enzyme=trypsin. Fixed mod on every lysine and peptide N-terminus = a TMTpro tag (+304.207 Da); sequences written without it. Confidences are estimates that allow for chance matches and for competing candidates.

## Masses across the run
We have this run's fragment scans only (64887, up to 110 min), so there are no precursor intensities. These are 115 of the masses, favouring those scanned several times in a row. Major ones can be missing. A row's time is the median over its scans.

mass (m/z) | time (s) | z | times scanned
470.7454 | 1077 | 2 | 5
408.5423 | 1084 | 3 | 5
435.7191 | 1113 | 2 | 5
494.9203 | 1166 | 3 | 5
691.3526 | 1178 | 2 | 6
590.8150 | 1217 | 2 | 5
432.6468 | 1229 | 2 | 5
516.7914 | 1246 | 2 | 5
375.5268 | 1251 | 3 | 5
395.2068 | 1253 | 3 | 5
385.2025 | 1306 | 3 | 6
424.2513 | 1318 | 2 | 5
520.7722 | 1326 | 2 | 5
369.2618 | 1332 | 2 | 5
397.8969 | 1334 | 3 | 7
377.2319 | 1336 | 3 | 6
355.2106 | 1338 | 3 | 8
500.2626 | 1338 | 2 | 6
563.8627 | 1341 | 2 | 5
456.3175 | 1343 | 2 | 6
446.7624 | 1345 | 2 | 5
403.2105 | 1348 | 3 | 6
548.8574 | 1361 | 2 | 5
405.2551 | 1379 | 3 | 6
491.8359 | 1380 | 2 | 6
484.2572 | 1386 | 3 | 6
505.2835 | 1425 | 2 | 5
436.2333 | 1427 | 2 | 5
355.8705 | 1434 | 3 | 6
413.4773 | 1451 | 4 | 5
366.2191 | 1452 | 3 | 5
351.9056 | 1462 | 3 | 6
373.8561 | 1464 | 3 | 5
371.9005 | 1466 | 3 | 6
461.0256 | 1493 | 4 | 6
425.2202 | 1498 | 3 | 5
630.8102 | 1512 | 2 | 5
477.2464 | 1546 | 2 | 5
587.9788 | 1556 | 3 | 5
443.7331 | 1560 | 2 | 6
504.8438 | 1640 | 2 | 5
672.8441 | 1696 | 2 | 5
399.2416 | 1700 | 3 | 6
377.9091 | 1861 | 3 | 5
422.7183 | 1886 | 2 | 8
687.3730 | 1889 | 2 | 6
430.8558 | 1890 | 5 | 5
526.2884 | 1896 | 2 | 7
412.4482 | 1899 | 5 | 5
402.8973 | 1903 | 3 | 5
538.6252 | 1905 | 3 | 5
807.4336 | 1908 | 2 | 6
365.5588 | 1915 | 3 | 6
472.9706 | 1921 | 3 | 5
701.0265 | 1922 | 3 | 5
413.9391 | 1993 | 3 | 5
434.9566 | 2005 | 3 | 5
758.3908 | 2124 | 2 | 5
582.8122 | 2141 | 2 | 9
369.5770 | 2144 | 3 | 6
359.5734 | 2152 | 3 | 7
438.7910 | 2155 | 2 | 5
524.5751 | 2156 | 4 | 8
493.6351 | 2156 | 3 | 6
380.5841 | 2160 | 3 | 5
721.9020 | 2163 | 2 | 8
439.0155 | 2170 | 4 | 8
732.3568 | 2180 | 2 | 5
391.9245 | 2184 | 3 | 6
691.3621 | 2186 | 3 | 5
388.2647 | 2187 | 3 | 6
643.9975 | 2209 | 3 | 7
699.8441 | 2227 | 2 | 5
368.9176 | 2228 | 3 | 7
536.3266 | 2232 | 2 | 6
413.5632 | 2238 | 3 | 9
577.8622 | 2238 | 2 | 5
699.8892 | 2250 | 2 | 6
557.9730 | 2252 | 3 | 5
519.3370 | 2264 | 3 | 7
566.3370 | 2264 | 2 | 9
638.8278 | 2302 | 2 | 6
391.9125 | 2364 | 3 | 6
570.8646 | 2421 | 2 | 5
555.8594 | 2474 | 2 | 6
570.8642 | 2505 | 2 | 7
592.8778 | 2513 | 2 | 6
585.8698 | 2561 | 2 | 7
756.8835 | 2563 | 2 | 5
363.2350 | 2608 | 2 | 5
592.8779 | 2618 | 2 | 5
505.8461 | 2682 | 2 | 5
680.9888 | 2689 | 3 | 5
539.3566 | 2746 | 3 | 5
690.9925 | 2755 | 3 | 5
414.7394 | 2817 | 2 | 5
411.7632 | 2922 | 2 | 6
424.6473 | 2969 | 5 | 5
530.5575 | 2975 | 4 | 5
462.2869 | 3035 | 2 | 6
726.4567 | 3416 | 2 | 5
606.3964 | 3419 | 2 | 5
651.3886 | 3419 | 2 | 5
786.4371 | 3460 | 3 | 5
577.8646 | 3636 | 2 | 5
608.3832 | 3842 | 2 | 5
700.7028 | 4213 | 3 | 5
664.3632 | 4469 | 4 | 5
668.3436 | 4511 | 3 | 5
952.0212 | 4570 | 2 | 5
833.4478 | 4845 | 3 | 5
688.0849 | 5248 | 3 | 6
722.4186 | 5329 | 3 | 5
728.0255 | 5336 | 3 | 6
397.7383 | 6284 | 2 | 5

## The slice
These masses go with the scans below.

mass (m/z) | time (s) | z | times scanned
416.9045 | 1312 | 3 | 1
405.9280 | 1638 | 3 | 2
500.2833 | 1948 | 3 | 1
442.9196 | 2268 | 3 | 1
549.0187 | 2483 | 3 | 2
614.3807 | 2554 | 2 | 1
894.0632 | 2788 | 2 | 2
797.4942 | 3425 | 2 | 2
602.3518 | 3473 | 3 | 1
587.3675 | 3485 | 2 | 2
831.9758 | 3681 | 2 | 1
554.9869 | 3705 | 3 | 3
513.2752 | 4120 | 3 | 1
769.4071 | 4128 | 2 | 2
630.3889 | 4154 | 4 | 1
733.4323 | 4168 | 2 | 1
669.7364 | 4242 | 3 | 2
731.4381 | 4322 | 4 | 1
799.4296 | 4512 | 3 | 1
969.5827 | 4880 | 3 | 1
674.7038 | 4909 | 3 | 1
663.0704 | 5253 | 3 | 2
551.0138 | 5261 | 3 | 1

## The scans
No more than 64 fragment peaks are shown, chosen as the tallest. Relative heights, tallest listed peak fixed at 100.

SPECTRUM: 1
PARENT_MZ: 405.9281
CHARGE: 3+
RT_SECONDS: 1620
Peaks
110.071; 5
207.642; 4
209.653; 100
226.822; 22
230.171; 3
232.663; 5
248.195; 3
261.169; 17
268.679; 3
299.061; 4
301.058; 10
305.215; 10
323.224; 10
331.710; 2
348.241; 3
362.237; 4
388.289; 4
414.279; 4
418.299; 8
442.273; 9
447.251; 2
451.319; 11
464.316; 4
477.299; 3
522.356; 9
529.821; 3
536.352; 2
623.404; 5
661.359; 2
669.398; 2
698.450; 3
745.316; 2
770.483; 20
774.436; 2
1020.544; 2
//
Best candidate: not identified

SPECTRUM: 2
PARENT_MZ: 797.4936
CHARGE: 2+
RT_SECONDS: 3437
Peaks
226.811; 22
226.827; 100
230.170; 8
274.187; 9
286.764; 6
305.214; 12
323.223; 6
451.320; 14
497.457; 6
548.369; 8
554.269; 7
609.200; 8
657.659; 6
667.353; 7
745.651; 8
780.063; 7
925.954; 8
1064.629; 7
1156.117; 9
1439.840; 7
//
Best candidate: unidentified

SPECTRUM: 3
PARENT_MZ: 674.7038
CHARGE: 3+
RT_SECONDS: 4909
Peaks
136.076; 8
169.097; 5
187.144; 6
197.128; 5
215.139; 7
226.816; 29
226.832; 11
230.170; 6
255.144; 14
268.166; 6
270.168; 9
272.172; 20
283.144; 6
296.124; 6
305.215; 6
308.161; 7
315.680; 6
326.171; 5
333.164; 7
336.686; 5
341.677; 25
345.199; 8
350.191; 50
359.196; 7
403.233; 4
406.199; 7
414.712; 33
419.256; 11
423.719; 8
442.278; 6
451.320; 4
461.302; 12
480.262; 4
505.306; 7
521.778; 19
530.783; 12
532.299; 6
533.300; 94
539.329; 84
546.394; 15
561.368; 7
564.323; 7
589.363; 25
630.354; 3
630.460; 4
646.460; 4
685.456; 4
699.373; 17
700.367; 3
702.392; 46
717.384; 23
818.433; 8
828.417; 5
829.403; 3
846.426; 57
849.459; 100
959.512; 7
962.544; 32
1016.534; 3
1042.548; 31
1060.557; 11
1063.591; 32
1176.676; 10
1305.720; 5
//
Best candidate: NNPSELTIFYPAVPR
Reliability: very high, 99%
Labelled peaks: y2 = 272.172; y4 = 442.278; y5 = 539.329; y5^2 = 270.168; y6 = 702.392; y7 = 849.459; y8 = 962.544; y9 = 1063.591; y9^2 = 532.299; y10 = 1176.676; y11 = 1305.720; b1 = 419.256; b2 = 533.300; b3 = 630.354; b4 = 717.384; b5 = 846.426; b6 = 959.512; b7 = 1060.557; y2-NH3 = 255.144; b4-H2O = 699.373; b5-H2O = 828.417; b5-NH3 = 829.403; b7-H2O = 1042.548; a2 = 505.306; a5 = 818.433; int. PA = 169.097; int. LT-CO = 187.144; int. VP = 197.128; int. LT = 215.139; int. PAV = 268.166; Imm-Y = 136.076; whole tag = 305.215

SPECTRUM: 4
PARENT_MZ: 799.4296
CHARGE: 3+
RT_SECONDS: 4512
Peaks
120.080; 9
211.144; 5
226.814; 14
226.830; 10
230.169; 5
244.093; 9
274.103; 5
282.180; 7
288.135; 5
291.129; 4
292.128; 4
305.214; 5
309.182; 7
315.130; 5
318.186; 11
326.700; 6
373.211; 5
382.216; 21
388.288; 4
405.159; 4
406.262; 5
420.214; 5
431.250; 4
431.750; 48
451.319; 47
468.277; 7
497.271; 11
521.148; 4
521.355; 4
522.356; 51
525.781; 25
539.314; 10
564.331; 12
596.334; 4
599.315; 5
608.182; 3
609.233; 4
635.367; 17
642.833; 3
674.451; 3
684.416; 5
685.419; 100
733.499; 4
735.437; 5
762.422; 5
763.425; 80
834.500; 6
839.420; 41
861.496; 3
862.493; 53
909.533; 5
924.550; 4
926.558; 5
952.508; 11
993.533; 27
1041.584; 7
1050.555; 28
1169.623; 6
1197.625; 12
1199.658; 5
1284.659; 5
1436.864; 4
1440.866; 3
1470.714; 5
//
Best candidate: TGTAQVMGFSADQIYAK
Reliability: very high, 99%
Labelled peaks: y1 = 451.319; y2 = 522.356; y3 = 685.419; y5 = 926.558; y6 = 1041.584; y8 = 1199.658; b1 = 406.262; b3 = 564.331; b4 = 635.367; b5 = 763.425; b6 = 862.493; b7 = 993.533; b8 = 1050.555; b9 = 1197.625; b10 = 1284.659; b12 = 1470.714; y5-NH3 = 909.533; a6 = 834.500; a9 = 1169.623; int. DQ = 244.093; int. SAD = 274.103; int. VMG = 288.135; int. GFS = 292.128; int. ADQ = 315.130; Imm-F = 120.080; whole tag = 305.214

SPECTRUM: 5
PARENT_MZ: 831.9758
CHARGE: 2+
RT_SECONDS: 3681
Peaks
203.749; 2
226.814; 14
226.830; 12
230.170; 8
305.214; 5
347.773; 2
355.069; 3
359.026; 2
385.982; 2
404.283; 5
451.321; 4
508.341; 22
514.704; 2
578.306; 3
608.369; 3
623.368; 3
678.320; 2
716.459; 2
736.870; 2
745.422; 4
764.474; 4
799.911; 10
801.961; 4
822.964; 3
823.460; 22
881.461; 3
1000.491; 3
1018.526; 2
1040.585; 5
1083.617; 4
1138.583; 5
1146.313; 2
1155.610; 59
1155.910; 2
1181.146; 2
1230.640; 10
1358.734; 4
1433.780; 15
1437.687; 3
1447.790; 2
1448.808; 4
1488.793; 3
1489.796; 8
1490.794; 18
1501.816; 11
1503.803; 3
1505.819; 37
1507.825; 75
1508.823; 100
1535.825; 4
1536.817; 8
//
Best candidate: VGFRFEDGK
Reliability: very high, 99%
Labelled peaks: y1 = 451.321; y2 = 508.341; y3 = 623.368; b1 = 404.283; b3 = 608.369; b4 = 764.474; b6 = 1040.585; b7 = 1155.610; b7^2 = 578.306; y5-H2O = 881.461; b7-NH3 = 1138.583; p-H2O^2 = 822.964; p-NH3^2 = 823.460; whole tag = 305.214

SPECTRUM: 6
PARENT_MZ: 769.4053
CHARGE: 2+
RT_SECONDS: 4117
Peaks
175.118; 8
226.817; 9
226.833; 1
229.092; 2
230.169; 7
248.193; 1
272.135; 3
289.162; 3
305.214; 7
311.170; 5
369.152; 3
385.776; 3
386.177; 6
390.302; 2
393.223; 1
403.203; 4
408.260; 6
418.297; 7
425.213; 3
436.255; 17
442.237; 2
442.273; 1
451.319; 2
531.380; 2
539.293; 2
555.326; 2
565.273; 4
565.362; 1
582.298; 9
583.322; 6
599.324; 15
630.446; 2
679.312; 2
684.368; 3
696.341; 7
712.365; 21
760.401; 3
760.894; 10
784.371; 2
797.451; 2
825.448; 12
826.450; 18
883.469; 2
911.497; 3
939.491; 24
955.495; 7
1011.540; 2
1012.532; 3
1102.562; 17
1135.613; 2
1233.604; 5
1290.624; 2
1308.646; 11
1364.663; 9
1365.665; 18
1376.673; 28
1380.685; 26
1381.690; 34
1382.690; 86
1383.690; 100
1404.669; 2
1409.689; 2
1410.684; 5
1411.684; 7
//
Best candidate: MFEINPVNNR
Reliability: very high, 99%
Labelled peaks: y1 = 175.118; y2 = 289.162; y3 = 403.203; y5 = 599.324; y7 = 826.450; y8 = 955.495; y9 = 1102.562; b1 = 436.255; b2 = 583.322; b3 = 712.365; b4 = 825.448; b5 = 939.491; b7 = 1135.613; y2-NH3 = 272.135; y3-NH3 = 386.177; y5-NH3 = 582.298; y6-NH3 = 696.341; a1 = 408.260; a2 = 555.326; a3 = 684.368; a4 = 797.451; a5 = 911.497; p-H2O^2 = 760.401; p-NH3^2 = 760.894; int. NPV = 311.170; int. NPVN = 425.213; whole tag = 305.214

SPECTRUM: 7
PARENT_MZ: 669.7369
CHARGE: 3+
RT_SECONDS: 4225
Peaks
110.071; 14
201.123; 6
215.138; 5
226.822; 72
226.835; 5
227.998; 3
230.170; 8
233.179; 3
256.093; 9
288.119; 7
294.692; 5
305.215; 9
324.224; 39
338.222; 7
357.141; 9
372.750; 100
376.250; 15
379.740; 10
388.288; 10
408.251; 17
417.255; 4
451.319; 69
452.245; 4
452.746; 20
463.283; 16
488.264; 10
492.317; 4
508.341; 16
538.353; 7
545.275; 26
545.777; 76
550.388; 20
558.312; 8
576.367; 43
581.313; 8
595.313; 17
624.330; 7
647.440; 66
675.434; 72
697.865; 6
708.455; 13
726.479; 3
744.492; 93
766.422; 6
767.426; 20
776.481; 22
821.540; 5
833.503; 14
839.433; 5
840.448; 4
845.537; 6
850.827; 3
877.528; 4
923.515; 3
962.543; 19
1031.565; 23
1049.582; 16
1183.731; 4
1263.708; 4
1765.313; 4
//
Best candidate: ASIVTGESLTPPVK
Reliability: very high, 99%
Labelled peaks: y1 = 451.319; y2 = 550.388; y3 = 647.440; y3^2 = 324.224; y4 = 744.492; y4^2 = 372.750; y5 = 845.537; b1 = 376.250; b2 = 463.283; b3 = 576.367; b4 = 675.434; b5 = 776.481; b6 = 833.503; b7 = 962.543; b8 = 1049.582; b10 = 1263.708; y4-H2O = 726.479; b8-H2O = 1031.565; int. SI = 201.123; int. LT = 215.138; int. TGE = 288.119; whole tag = 305.215

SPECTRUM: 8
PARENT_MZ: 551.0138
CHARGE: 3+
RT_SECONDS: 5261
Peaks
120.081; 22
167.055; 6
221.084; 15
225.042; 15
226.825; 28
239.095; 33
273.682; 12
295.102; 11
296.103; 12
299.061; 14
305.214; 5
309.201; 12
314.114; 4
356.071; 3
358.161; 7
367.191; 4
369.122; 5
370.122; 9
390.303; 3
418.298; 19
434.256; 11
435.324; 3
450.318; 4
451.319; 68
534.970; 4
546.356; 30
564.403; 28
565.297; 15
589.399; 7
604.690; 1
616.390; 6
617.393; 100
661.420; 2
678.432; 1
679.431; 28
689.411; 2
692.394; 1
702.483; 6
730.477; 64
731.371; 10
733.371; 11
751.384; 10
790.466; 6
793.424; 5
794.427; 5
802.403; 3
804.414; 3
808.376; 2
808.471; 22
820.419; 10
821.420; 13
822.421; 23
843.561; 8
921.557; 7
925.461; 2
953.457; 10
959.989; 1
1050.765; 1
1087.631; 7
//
Best candidate: IQAIIEDIK
Reliability: very high, 99%
Labelled peaks: y1 = 451.319; y2 = 564.403; y3 = 679.431; y4 = 808.471; y5 = 921.557; b1 = 418.298; b2 = 546.356; b3 = 617.393; b4 = 730.477; b5 = 843.561; b7 = 1087.631; y3-H2O = 661.420; y4-H2O = 790.466; a1 = 390.303; a3 = 589.399; a4 = 702.483; int. IED = 358.161; whole tag = 305.214

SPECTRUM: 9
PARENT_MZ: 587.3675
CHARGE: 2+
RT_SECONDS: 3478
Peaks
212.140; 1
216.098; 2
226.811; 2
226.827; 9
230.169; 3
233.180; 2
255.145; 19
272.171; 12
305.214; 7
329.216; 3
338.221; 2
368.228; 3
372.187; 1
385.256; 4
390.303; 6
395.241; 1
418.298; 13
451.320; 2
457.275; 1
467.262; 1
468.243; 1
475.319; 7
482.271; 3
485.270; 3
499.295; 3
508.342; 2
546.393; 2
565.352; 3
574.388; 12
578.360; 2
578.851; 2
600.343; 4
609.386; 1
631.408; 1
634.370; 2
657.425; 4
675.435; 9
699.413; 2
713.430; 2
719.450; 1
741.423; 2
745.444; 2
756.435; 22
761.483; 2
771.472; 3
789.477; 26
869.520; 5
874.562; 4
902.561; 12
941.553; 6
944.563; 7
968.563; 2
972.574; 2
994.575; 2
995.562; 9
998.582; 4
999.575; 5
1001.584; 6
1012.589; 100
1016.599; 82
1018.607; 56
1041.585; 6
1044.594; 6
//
Best candidate: IGVTNLPR
Reliability: very high, 99%
Labelled peaks: y2 = 272.171; y3 = 385.256; y4 = 499.295; y5 = 600.343; y6 = 699.413; y7 = 756.435; b1 = 418.298; b2 = 475.319; b3 = 574.388; b4 = 675.435; b5 = 789.477; b6 = 902.561; y2-NH3 = 255.145; y3-NH3 = 368.228; y4-NH3 = 482.271; b4-H2O = 657.425; b5-H2O = 771.472; a1 = 390.303; a3 = 546.393; a5 = 761.483; a6 = 874.562; p-H2O^2 = 578.360; p-NH3^2 = 578.851; int. GVTN = 372.187; whole tag = 305.214

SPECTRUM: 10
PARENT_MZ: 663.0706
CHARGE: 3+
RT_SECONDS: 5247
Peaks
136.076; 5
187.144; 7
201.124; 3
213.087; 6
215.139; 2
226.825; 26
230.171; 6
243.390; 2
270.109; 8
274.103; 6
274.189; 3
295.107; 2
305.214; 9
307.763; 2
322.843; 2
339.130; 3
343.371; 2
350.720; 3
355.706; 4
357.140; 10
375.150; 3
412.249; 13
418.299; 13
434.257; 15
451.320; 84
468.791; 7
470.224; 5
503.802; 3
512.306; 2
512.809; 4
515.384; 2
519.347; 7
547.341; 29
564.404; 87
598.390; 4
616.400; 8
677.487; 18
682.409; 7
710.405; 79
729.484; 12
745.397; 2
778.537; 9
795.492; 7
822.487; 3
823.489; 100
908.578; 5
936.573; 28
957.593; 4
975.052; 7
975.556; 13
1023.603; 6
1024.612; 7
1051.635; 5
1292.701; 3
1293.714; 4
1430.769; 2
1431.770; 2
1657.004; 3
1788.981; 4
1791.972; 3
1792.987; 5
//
Best candidate: ELYLISGETLLK
Reliability: very high, 99%
Labelled peaks: y1 = 451.320; y2 = 564.404; y3 = 677.487; y4 = 778.537; y7 = 1051.635; b1 = 434.257; b2 = 547.341; b3 = 710.405; b4 = 823.489; b5 = 936.573; b6 = 1023.603; b9-H2O = 1292.701; a2 = 519.347; a3 = 682.409; a4 = 795.492; a5 = 908.578; int. TL-CO = 187.144; int. IS = 201.124; int. TL = 215.139; int. SGE = 274.103; int. SGET = 375.150; Imm-Y = 136.076; whole tag = 305.214; b6 iso1 = 1024.612; b9-H2O iso1 = 1293.714

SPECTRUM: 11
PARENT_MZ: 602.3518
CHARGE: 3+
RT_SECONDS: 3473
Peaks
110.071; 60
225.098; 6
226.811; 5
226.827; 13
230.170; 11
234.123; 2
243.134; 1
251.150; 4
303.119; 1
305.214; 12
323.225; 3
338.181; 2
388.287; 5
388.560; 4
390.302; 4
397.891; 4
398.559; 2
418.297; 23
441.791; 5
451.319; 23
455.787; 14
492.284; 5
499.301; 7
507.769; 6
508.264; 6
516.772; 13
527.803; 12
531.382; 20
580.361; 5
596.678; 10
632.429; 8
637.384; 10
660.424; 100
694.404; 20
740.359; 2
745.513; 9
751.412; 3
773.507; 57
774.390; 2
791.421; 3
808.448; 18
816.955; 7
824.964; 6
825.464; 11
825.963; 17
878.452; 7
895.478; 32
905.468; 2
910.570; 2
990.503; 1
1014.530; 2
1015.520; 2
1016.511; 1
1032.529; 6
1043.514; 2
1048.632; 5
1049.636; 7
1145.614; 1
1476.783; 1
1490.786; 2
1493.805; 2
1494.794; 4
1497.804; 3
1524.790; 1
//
Best candidate: LLEIHSNGGEK
Reliability: very high, 99%
Labelled peaks: y1 = 451.319; y2 = 580.361; y3 = 637.384; y4 = 694.404; y5 = 808.448; y6 = 895.478; y7 = 1032.529; y7^2 = 516.772; y8 = 1145.614; b1 = 418.297; b2 = 531.382; b3 = 660.424; b4 = 773.507; b5 = 910.570; b5^2 = 455.787; b6^2 = 499.301; y5-NH3 = 791.421; y6-NH3 = 878.452; y7-H2O = 1014.530; y7-H2O^2 = 507.769; a1 = 390.302; a3 = 632.429; a4 = 745.513; p-NH3^3 = 596.678; int. HS = 225.098; int. LE = 243.134; int. IH = 251.150; int. IHS = 338.181; Imm-H = 110.071; whole tag = 305.214

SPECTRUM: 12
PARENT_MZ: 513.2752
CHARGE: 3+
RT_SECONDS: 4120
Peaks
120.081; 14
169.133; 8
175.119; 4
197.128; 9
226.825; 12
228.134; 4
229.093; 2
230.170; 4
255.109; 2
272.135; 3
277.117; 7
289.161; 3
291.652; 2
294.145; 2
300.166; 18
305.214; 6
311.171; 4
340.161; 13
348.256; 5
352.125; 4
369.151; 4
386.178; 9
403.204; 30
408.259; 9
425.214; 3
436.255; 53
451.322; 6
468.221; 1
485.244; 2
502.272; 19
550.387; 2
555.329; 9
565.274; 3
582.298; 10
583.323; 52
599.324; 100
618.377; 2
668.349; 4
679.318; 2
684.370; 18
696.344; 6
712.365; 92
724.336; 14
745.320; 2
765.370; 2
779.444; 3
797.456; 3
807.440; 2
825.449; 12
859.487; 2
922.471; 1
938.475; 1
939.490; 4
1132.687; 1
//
Same neutral mass as scan 6, at another charge and at about the same time. The peaks in common include that scan's b2, b3, b4, b5, y1, y2, y3 and y5.
Best candidate: MFEINPVNNR
Reliability: very high, 99%
Labelled peaks: y1 = 175.119; y2 = 289.161; y3 = 403.204; y4 = 502.272; y5 = 599.324; y5^2 = 300.166; b1 = 436.255; b2 = 583.323; b3 = 712.365; b4 = 825.449; b5 = 939.490; y2-NH3 = 272.135; y3-NH3 = 386.178; y4-NH3 = 485.244; y5-NH3 = 582.298; y5-NH3^2 = 291.652; y6-NH3 = 696.344; y8-NH3 = 938.475; b4-H2O = 807.440; b5-NH3 = 922.471; a1 = 408.259; a2 = 555.329; a3 = 684.370; a4 = 797.456; int. PV-CO = 169.133; int. PV = 197.128; int. IN = 228.134; int. NN = 229.093; int. FE = 277.117; int. NPV = 311.171; int. NPVN = 425.214; Imm-F = 120.081; whole tag = 305.214

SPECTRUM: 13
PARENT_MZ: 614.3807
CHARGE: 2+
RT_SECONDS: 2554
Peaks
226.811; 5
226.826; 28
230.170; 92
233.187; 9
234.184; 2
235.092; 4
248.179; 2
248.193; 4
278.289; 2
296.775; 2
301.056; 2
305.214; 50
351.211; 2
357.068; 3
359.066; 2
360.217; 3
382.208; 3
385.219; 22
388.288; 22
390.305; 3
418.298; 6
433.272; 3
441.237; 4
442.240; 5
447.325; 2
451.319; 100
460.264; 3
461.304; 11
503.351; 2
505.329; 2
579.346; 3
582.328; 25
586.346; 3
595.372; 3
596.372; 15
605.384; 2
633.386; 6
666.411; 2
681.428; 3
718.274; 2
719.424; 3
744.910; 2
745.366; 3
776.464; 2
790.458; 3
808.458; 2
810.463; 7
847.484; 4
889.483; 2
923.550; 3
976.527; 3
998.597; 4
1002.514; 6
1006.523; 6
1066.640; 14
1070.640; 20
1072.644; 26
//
Best candidate: LSGASGK
Reliability: high, 95%
Labelled peaks: y1 = 451.319; y3 = 595.372; y4 = 666.411; y6 = 810.463; b1 = 418.298; b2 = 505.329; b4 = 633.386; a1 = 390.305; whole tag = 305.214

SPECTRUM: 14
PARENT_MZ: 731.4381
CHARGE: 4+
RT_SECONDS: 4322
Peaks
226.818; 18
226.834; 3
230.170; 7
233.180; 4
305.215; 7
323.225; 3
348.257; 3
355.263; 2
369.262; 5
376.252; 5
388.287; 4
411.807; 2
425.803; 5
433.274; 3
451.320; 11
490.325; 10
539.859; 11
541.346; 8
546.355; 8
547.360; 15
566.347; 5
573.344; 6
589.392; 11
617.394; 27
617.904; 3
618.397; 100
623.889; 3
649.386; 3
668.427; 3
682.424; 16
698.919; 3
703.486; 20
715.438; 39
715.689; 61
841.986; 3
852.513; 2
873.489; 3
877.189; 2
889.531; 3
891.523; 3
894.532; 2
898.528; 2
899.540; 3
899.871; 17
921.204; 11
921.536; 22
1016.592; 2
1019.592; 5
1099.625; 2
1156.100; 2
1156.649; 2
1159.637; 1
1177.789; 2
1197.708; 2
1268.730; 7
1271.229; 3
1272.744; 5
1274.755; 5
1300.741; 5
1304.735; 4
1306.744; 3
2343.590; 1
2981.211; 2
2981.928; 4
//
Best candidate: KIEVVGEVISDKM(ox)DK
Reliability: very high, 99%
Labelled peaks: y1 = 451.320; y2 = 566.347; y4^2 = 573.344; y10^2 = 873.489; b1^2 = 369.262; b2^2 = 425.803; b3^2 = 490.325; b4^2 = 539.859; b5 = 1177.789; b5^2 = 589.392; b6^2 = 617.904; b7^2 = 682.424; b11^2 = 889.531; y3-CH4SO = 649.386; y4-CH4SO^2 = 541.346; p-CH4SO^4 = 715.438; whole tag = 305.215; p-CH4SO^4 iso1 = 715.689

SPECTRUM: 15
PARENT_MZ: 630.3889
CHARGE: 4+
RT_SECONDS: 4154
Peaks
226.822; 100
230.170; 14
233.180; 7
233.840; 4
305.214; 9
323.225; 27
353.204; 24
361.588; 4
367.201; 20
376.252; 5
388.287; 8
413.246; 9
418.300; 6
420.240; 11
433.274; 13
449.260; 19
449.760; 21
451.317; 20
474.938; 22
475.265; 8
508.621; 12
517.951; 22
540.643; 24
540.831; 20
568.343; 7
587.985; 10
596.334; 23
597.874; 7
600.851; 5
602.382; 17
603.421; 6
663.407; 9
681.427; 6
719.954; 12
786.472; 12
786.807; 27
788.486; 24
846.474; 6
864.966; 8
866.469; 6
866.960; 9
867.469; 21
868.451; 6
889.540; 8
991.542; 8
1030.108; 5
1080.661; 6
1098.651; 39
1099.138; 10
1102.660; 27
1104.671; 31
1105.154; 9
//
Best candidate: DLKDIPKDVMK
Reliability: low, 55%
Labelled peaks: y1 = 451.317; y3 = 681.427; y6^2 = 663.407; y7^2 = 719.954; b1 = 420.240; b4 = 1080.661; b4^2 = 540.831; whole tag = 305.214

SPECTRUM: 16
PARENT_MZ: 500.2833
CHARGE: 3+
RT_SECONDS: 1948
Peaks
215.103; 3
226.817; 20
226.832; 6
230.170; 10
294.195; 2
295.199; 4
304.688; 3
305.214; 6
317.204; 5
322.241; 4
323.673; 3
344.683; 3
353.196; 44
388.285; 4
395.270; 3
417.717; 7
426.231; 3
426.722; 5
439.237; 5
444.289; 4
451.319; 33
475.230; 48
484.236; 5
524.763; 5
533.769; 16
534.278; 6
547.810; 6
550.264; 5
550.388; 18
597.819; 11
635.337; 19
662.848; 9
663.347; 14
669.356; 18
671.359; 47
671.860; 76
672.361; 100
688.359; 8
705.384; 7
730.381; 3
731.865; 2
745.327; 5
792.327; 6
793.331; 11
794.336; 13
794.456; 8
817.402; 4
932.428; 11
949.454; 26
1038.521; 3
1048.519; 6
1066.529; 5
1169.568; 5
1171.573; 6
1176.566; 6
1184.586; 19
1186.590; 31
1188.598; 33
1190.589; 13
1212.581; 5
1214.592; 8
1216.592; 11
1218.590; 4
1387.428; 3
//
Best candidate: REDEDVK
Reliability: very high, 99%
Labelled peaks: y1 = 451.319; y2 = 550.388; y4 = 794.456; y6 = 1038.521; b3 = 705.384; b3^2 = 353.196; b4^2 = 417.717; b5 = 949.454; b5^2 = 475.230; b6 = 1048.519; b6^2 = 524.763; b3-NH3 = 688.359; b3-NH3^2 = 344.683; b4-NH3 = 817.402; b5-NH3 = 932.428; whole tag = 305.214

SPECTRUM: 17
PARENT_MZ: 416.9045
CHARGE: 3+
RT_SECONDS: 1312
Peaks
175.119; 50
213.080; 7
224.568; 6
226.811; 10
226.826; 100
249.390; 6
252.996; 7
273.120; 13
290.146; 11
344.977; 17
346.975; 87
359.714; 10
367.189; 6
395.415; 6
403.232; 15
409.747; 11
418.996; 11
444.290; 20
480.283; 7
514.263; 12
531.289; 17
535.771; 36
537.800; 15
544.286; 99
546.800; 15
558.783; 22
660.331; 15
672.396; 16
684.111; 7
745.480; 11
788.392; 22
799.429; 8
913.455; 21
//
Best candidate: RQEQLDR
Reliability: high, 95%
Labelled peaks: y1 = 175.119; y2 = 290.146; y3 = 403.232; y4 = 531.289; y5 = 660.331; y6 = 788.392; b3^2 = 359.714; b5^2 = 480.283; b6^2 = 537.800; y2-NH3 = 273.120; y4-NH3 = 514.263

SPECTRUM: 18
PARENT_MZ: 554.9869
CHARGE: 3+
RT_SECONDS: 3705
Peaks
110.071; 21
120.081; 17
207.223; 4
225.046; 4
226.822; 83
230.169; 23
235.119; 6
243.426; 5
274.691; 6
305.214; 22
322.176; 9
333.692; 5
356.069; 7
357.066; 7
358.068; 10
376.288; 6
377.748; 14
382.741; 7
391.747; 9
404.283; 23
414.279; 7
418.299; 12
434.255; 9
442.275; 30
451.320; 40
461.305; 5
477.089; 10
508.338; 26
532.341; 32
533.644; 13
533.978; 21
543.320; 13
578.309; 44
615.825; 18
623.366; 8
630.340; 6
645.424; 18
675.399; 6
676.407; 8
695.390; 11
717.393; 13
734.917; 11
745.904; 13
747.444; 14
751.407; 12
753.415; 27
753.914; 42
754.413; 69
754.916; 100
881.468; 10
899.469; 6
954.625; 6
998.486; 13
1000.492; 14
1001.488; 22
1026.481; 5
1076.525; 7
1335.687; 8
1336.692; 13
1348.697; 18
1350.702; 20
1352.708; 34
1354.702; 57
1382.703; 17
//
Same neutral mass as scan 5, in a different charge state and at about the same time. Shared peaks include scan 5's b1, b7^2, y1, y2 and y3.
Best candidate: VGFRFEDGK
Reliability: very high, 99%
Labelled peaks: y1 = 451.320; y2 = 508.338; y3 = 623.366; y5 = 899.469; y8^2 = 630.340; b1 = 404.283; b2 = 461.305; b4^2 = 382.741; b7^2 = 578.309; y5-H2O = 881.468; b4-NH3 = 747.444; a1 = 376.288; Imm-F = 120.081; whole tag = 305.214

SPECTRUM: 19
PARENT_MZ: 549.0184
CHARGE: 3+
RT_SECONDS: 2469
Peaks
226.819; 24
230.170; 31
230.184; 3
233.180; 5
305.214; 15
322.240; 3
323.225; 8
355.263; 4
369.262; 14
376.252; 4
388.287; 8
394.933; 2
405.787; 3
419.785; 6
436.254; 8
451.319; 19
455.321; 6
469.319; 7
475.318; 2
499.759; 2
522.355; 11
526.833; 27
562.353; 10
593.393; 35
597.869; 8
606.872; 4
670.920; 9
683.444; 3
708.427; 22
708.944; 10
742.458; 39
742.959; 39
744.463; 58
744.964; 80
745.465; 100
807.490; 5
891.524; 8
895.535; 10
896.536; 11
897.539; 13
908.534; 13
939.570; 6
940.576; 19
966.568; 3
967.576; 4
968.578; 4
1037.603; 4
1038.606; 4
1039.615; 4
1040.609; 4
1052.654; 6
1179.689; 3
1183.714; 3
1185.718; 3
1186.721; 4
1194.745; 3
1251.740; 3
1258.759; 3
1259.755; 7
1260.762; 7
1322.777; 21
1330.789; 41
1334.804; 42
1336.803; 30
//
Best candidate: KTVDAAK
Reliability: very high, 99%
Labelled peaks: y1 = 451.319; y2 = 522.355; y3 = 593.393; y4 = 708.427; y5 = 807.490; y6 = 908.534; b1^2 = 369.262; b2^2 = 419.785; b3^2 = 469.319; b4 = 1052.654; b4^2 = 526.833; b5^2 = 562.353; b6 = 1194.745; b6^2 = 597.869; whole tag = 305.214

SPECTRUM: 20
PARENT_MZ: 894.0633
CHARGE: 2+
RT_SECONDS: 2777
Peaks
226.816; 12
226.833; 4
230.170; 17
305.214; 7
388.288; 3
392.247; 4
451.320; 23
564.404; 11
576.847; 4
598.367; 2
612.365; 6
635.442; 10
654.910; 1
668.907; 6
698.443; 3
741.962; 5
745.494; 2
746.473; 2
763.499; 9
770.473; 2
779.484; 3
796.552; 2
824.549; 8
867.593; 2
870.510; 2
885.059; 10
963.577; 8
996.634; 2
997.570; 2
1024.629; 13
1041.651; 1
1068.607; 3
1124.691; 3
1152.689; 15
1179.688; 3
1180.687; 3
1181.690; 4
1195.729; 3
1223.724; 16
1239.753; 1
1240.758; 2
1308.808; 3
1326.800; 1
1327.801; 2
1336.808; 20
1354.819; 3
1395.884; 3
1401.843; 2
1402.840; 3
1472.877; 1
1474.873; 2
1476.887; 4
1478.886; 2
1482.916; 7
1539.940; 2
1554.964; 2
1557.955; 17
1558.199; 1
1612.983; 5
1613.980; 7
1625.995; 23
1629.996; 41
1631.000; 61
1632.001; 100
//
Best candidate: SKAEQALK
Reliability: very high, 99%
Labelled peaks: y1 = 451.320; y2 = 564.404; y3 = 635.442; y4 = 763.499; y6 = 963.577; y7 = 1395.884; y7^2 = 698.443; b1 = 392.247; b2 = 824.549; b4 = 1024.629; b5 = 1152.689; b5^2 = 576.847; b6 = 1223.724; b6^2 = 612.365; b7 = 1336.808; b7^2 = 668.907; y4-H2O = 745.494; y4-NH3 = 746.473; a2 = 796.552; a3 = 867.593; a4 = 996.634; a5 = 1124.691; a6 = 1195.729; a7 = 1308.808; p-H2O^2 = 885.059; whole tag = 305.214

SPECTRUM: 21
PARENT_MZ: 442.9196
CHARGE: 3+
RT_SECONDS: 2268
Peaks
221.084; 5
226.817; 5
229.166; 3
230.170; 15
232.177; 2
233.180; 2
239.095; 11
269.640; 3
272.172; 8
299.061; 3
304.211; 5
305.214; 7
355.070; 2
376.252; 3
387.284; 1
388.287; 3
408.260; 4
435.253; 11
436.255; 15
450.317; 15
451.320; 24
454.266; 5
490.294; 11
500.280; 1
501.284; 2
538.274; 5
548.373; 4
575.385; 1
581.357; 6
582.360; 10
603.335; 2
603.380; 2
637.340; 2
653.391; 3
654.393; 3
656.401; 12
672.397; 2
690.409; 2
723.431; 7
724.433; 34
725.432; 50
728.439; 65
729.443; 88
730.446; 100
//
Best candidate: ANISVHEPR
Reliability: high, 90%
Labelled peaks: y2 = 272.172; y4 = 538.274; y4^2 = 269.640; y5 = 637.340; b1 = 376.252; b2 = 490.294; b3 = 603.380; b4 = 690.409; b4-H2O = 672.397; a3 = 575.385; whole tag = 305.214

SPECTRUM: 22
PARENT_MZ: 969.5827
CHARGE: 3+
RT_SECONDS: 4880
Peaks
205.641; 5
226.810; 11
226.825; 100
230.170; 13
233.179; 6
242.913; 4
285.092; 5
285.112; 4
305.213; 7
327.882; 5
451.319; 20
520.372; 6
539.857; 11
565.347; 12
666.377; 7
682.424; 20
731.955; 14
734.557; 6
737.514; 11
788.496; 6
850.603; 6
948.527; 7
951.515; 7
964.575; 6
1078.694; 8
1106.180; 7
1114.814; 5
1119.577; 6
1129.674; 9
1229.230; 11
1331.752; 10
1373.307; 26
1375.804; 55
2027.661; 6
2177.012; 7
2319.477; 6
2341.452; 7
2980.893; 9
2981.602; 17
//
Against scan 14, this peptide measures about 16.00 Da lighter. Shared peaks include that scan's b4^2, b7^2 and y1. Shifted by that mass, divided by the ion's charge: that scan's y4^2 to 565.347.
Best candidate: KIEVVGEVISDKMDK
Reliability: very high, 99%
Labelled peaks: y1 = 451.319; y4 = 1129.674; y4^2 = 565.347; y6 = 1331.752; y6^2 = 666.377; b1 = 737.514; b2 = 850.603; b4 = 1078.694; b4^2 = 539.857; b7^2 = 682.424; b8^2 = 731.955; b9^2 = 788.496; whole tag = 305.213

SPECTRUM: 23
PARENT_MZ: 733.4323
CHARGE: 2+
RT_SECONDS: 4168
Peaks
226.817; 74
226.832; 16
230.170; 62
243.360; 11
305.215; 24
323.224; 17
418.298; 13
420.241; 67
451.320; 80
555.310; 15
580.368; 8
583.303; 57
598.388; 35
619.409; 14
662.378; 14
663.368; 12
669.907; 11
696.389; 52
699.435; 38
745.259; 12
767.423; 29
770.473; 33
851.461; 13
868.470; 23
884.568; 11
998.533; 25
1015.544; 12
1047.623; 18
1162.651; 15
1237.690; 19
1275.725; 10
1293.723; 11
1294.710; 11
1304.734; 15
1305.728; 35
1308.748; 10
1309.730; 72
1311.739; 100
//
Best candidate: DYIATFK
Reliability: very high, 99%
Labelled peaks: y1 = 451.320; y2 = 598.388; y3 = 699.435; y4 = 770.473; b1 = 420.241; b2 = 583.303; b3 = 696.389; b4 = 767.423; b5 = 868.470; b6 = 1015.544; a2 = 555.310; whole tag = 305.215

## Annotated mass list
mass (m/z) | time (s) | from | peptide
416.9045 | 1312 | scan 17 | RQEQLDR
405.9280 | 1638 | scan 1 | unassigned
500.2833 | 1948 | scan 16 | REDEDVK
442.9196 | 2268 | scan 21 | ANISVHEPR
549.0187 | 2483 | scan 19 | KTVDAAK
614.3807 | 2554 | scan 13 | LSGASGK
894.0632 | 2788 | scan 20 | SKAEQALK
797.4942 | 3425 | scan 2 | unassigned
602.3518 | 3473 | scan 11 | LLEIHSNGGEK
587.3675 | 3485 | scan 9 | IGVTNLPR
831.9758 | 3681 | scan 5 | VGFRFEDGK
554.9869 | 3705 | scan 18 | VGFRFEDGK
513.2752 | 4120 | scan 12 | MFEINPVNNR
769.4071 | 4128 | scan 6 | MFEINPVNNR
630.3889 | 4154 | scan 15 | DLKDIPKDVMK (uncertain)
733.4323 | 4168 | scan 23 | DYIATFK
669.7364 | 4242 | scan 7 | ASIVTGESLTPPVK
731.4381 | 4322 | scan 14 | KIEVVGEVISDKM(ox)DK
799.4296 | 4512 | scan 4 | TGTAQVMGFSADQIYAK
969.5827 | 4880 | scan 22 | KIEVVGEVISDKMDK
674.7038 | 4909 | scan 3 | NNPSELTIFYPAVPR
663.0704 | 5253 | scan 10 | ELYLISGETLLK
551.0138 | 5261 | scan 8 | IQAIIEDIK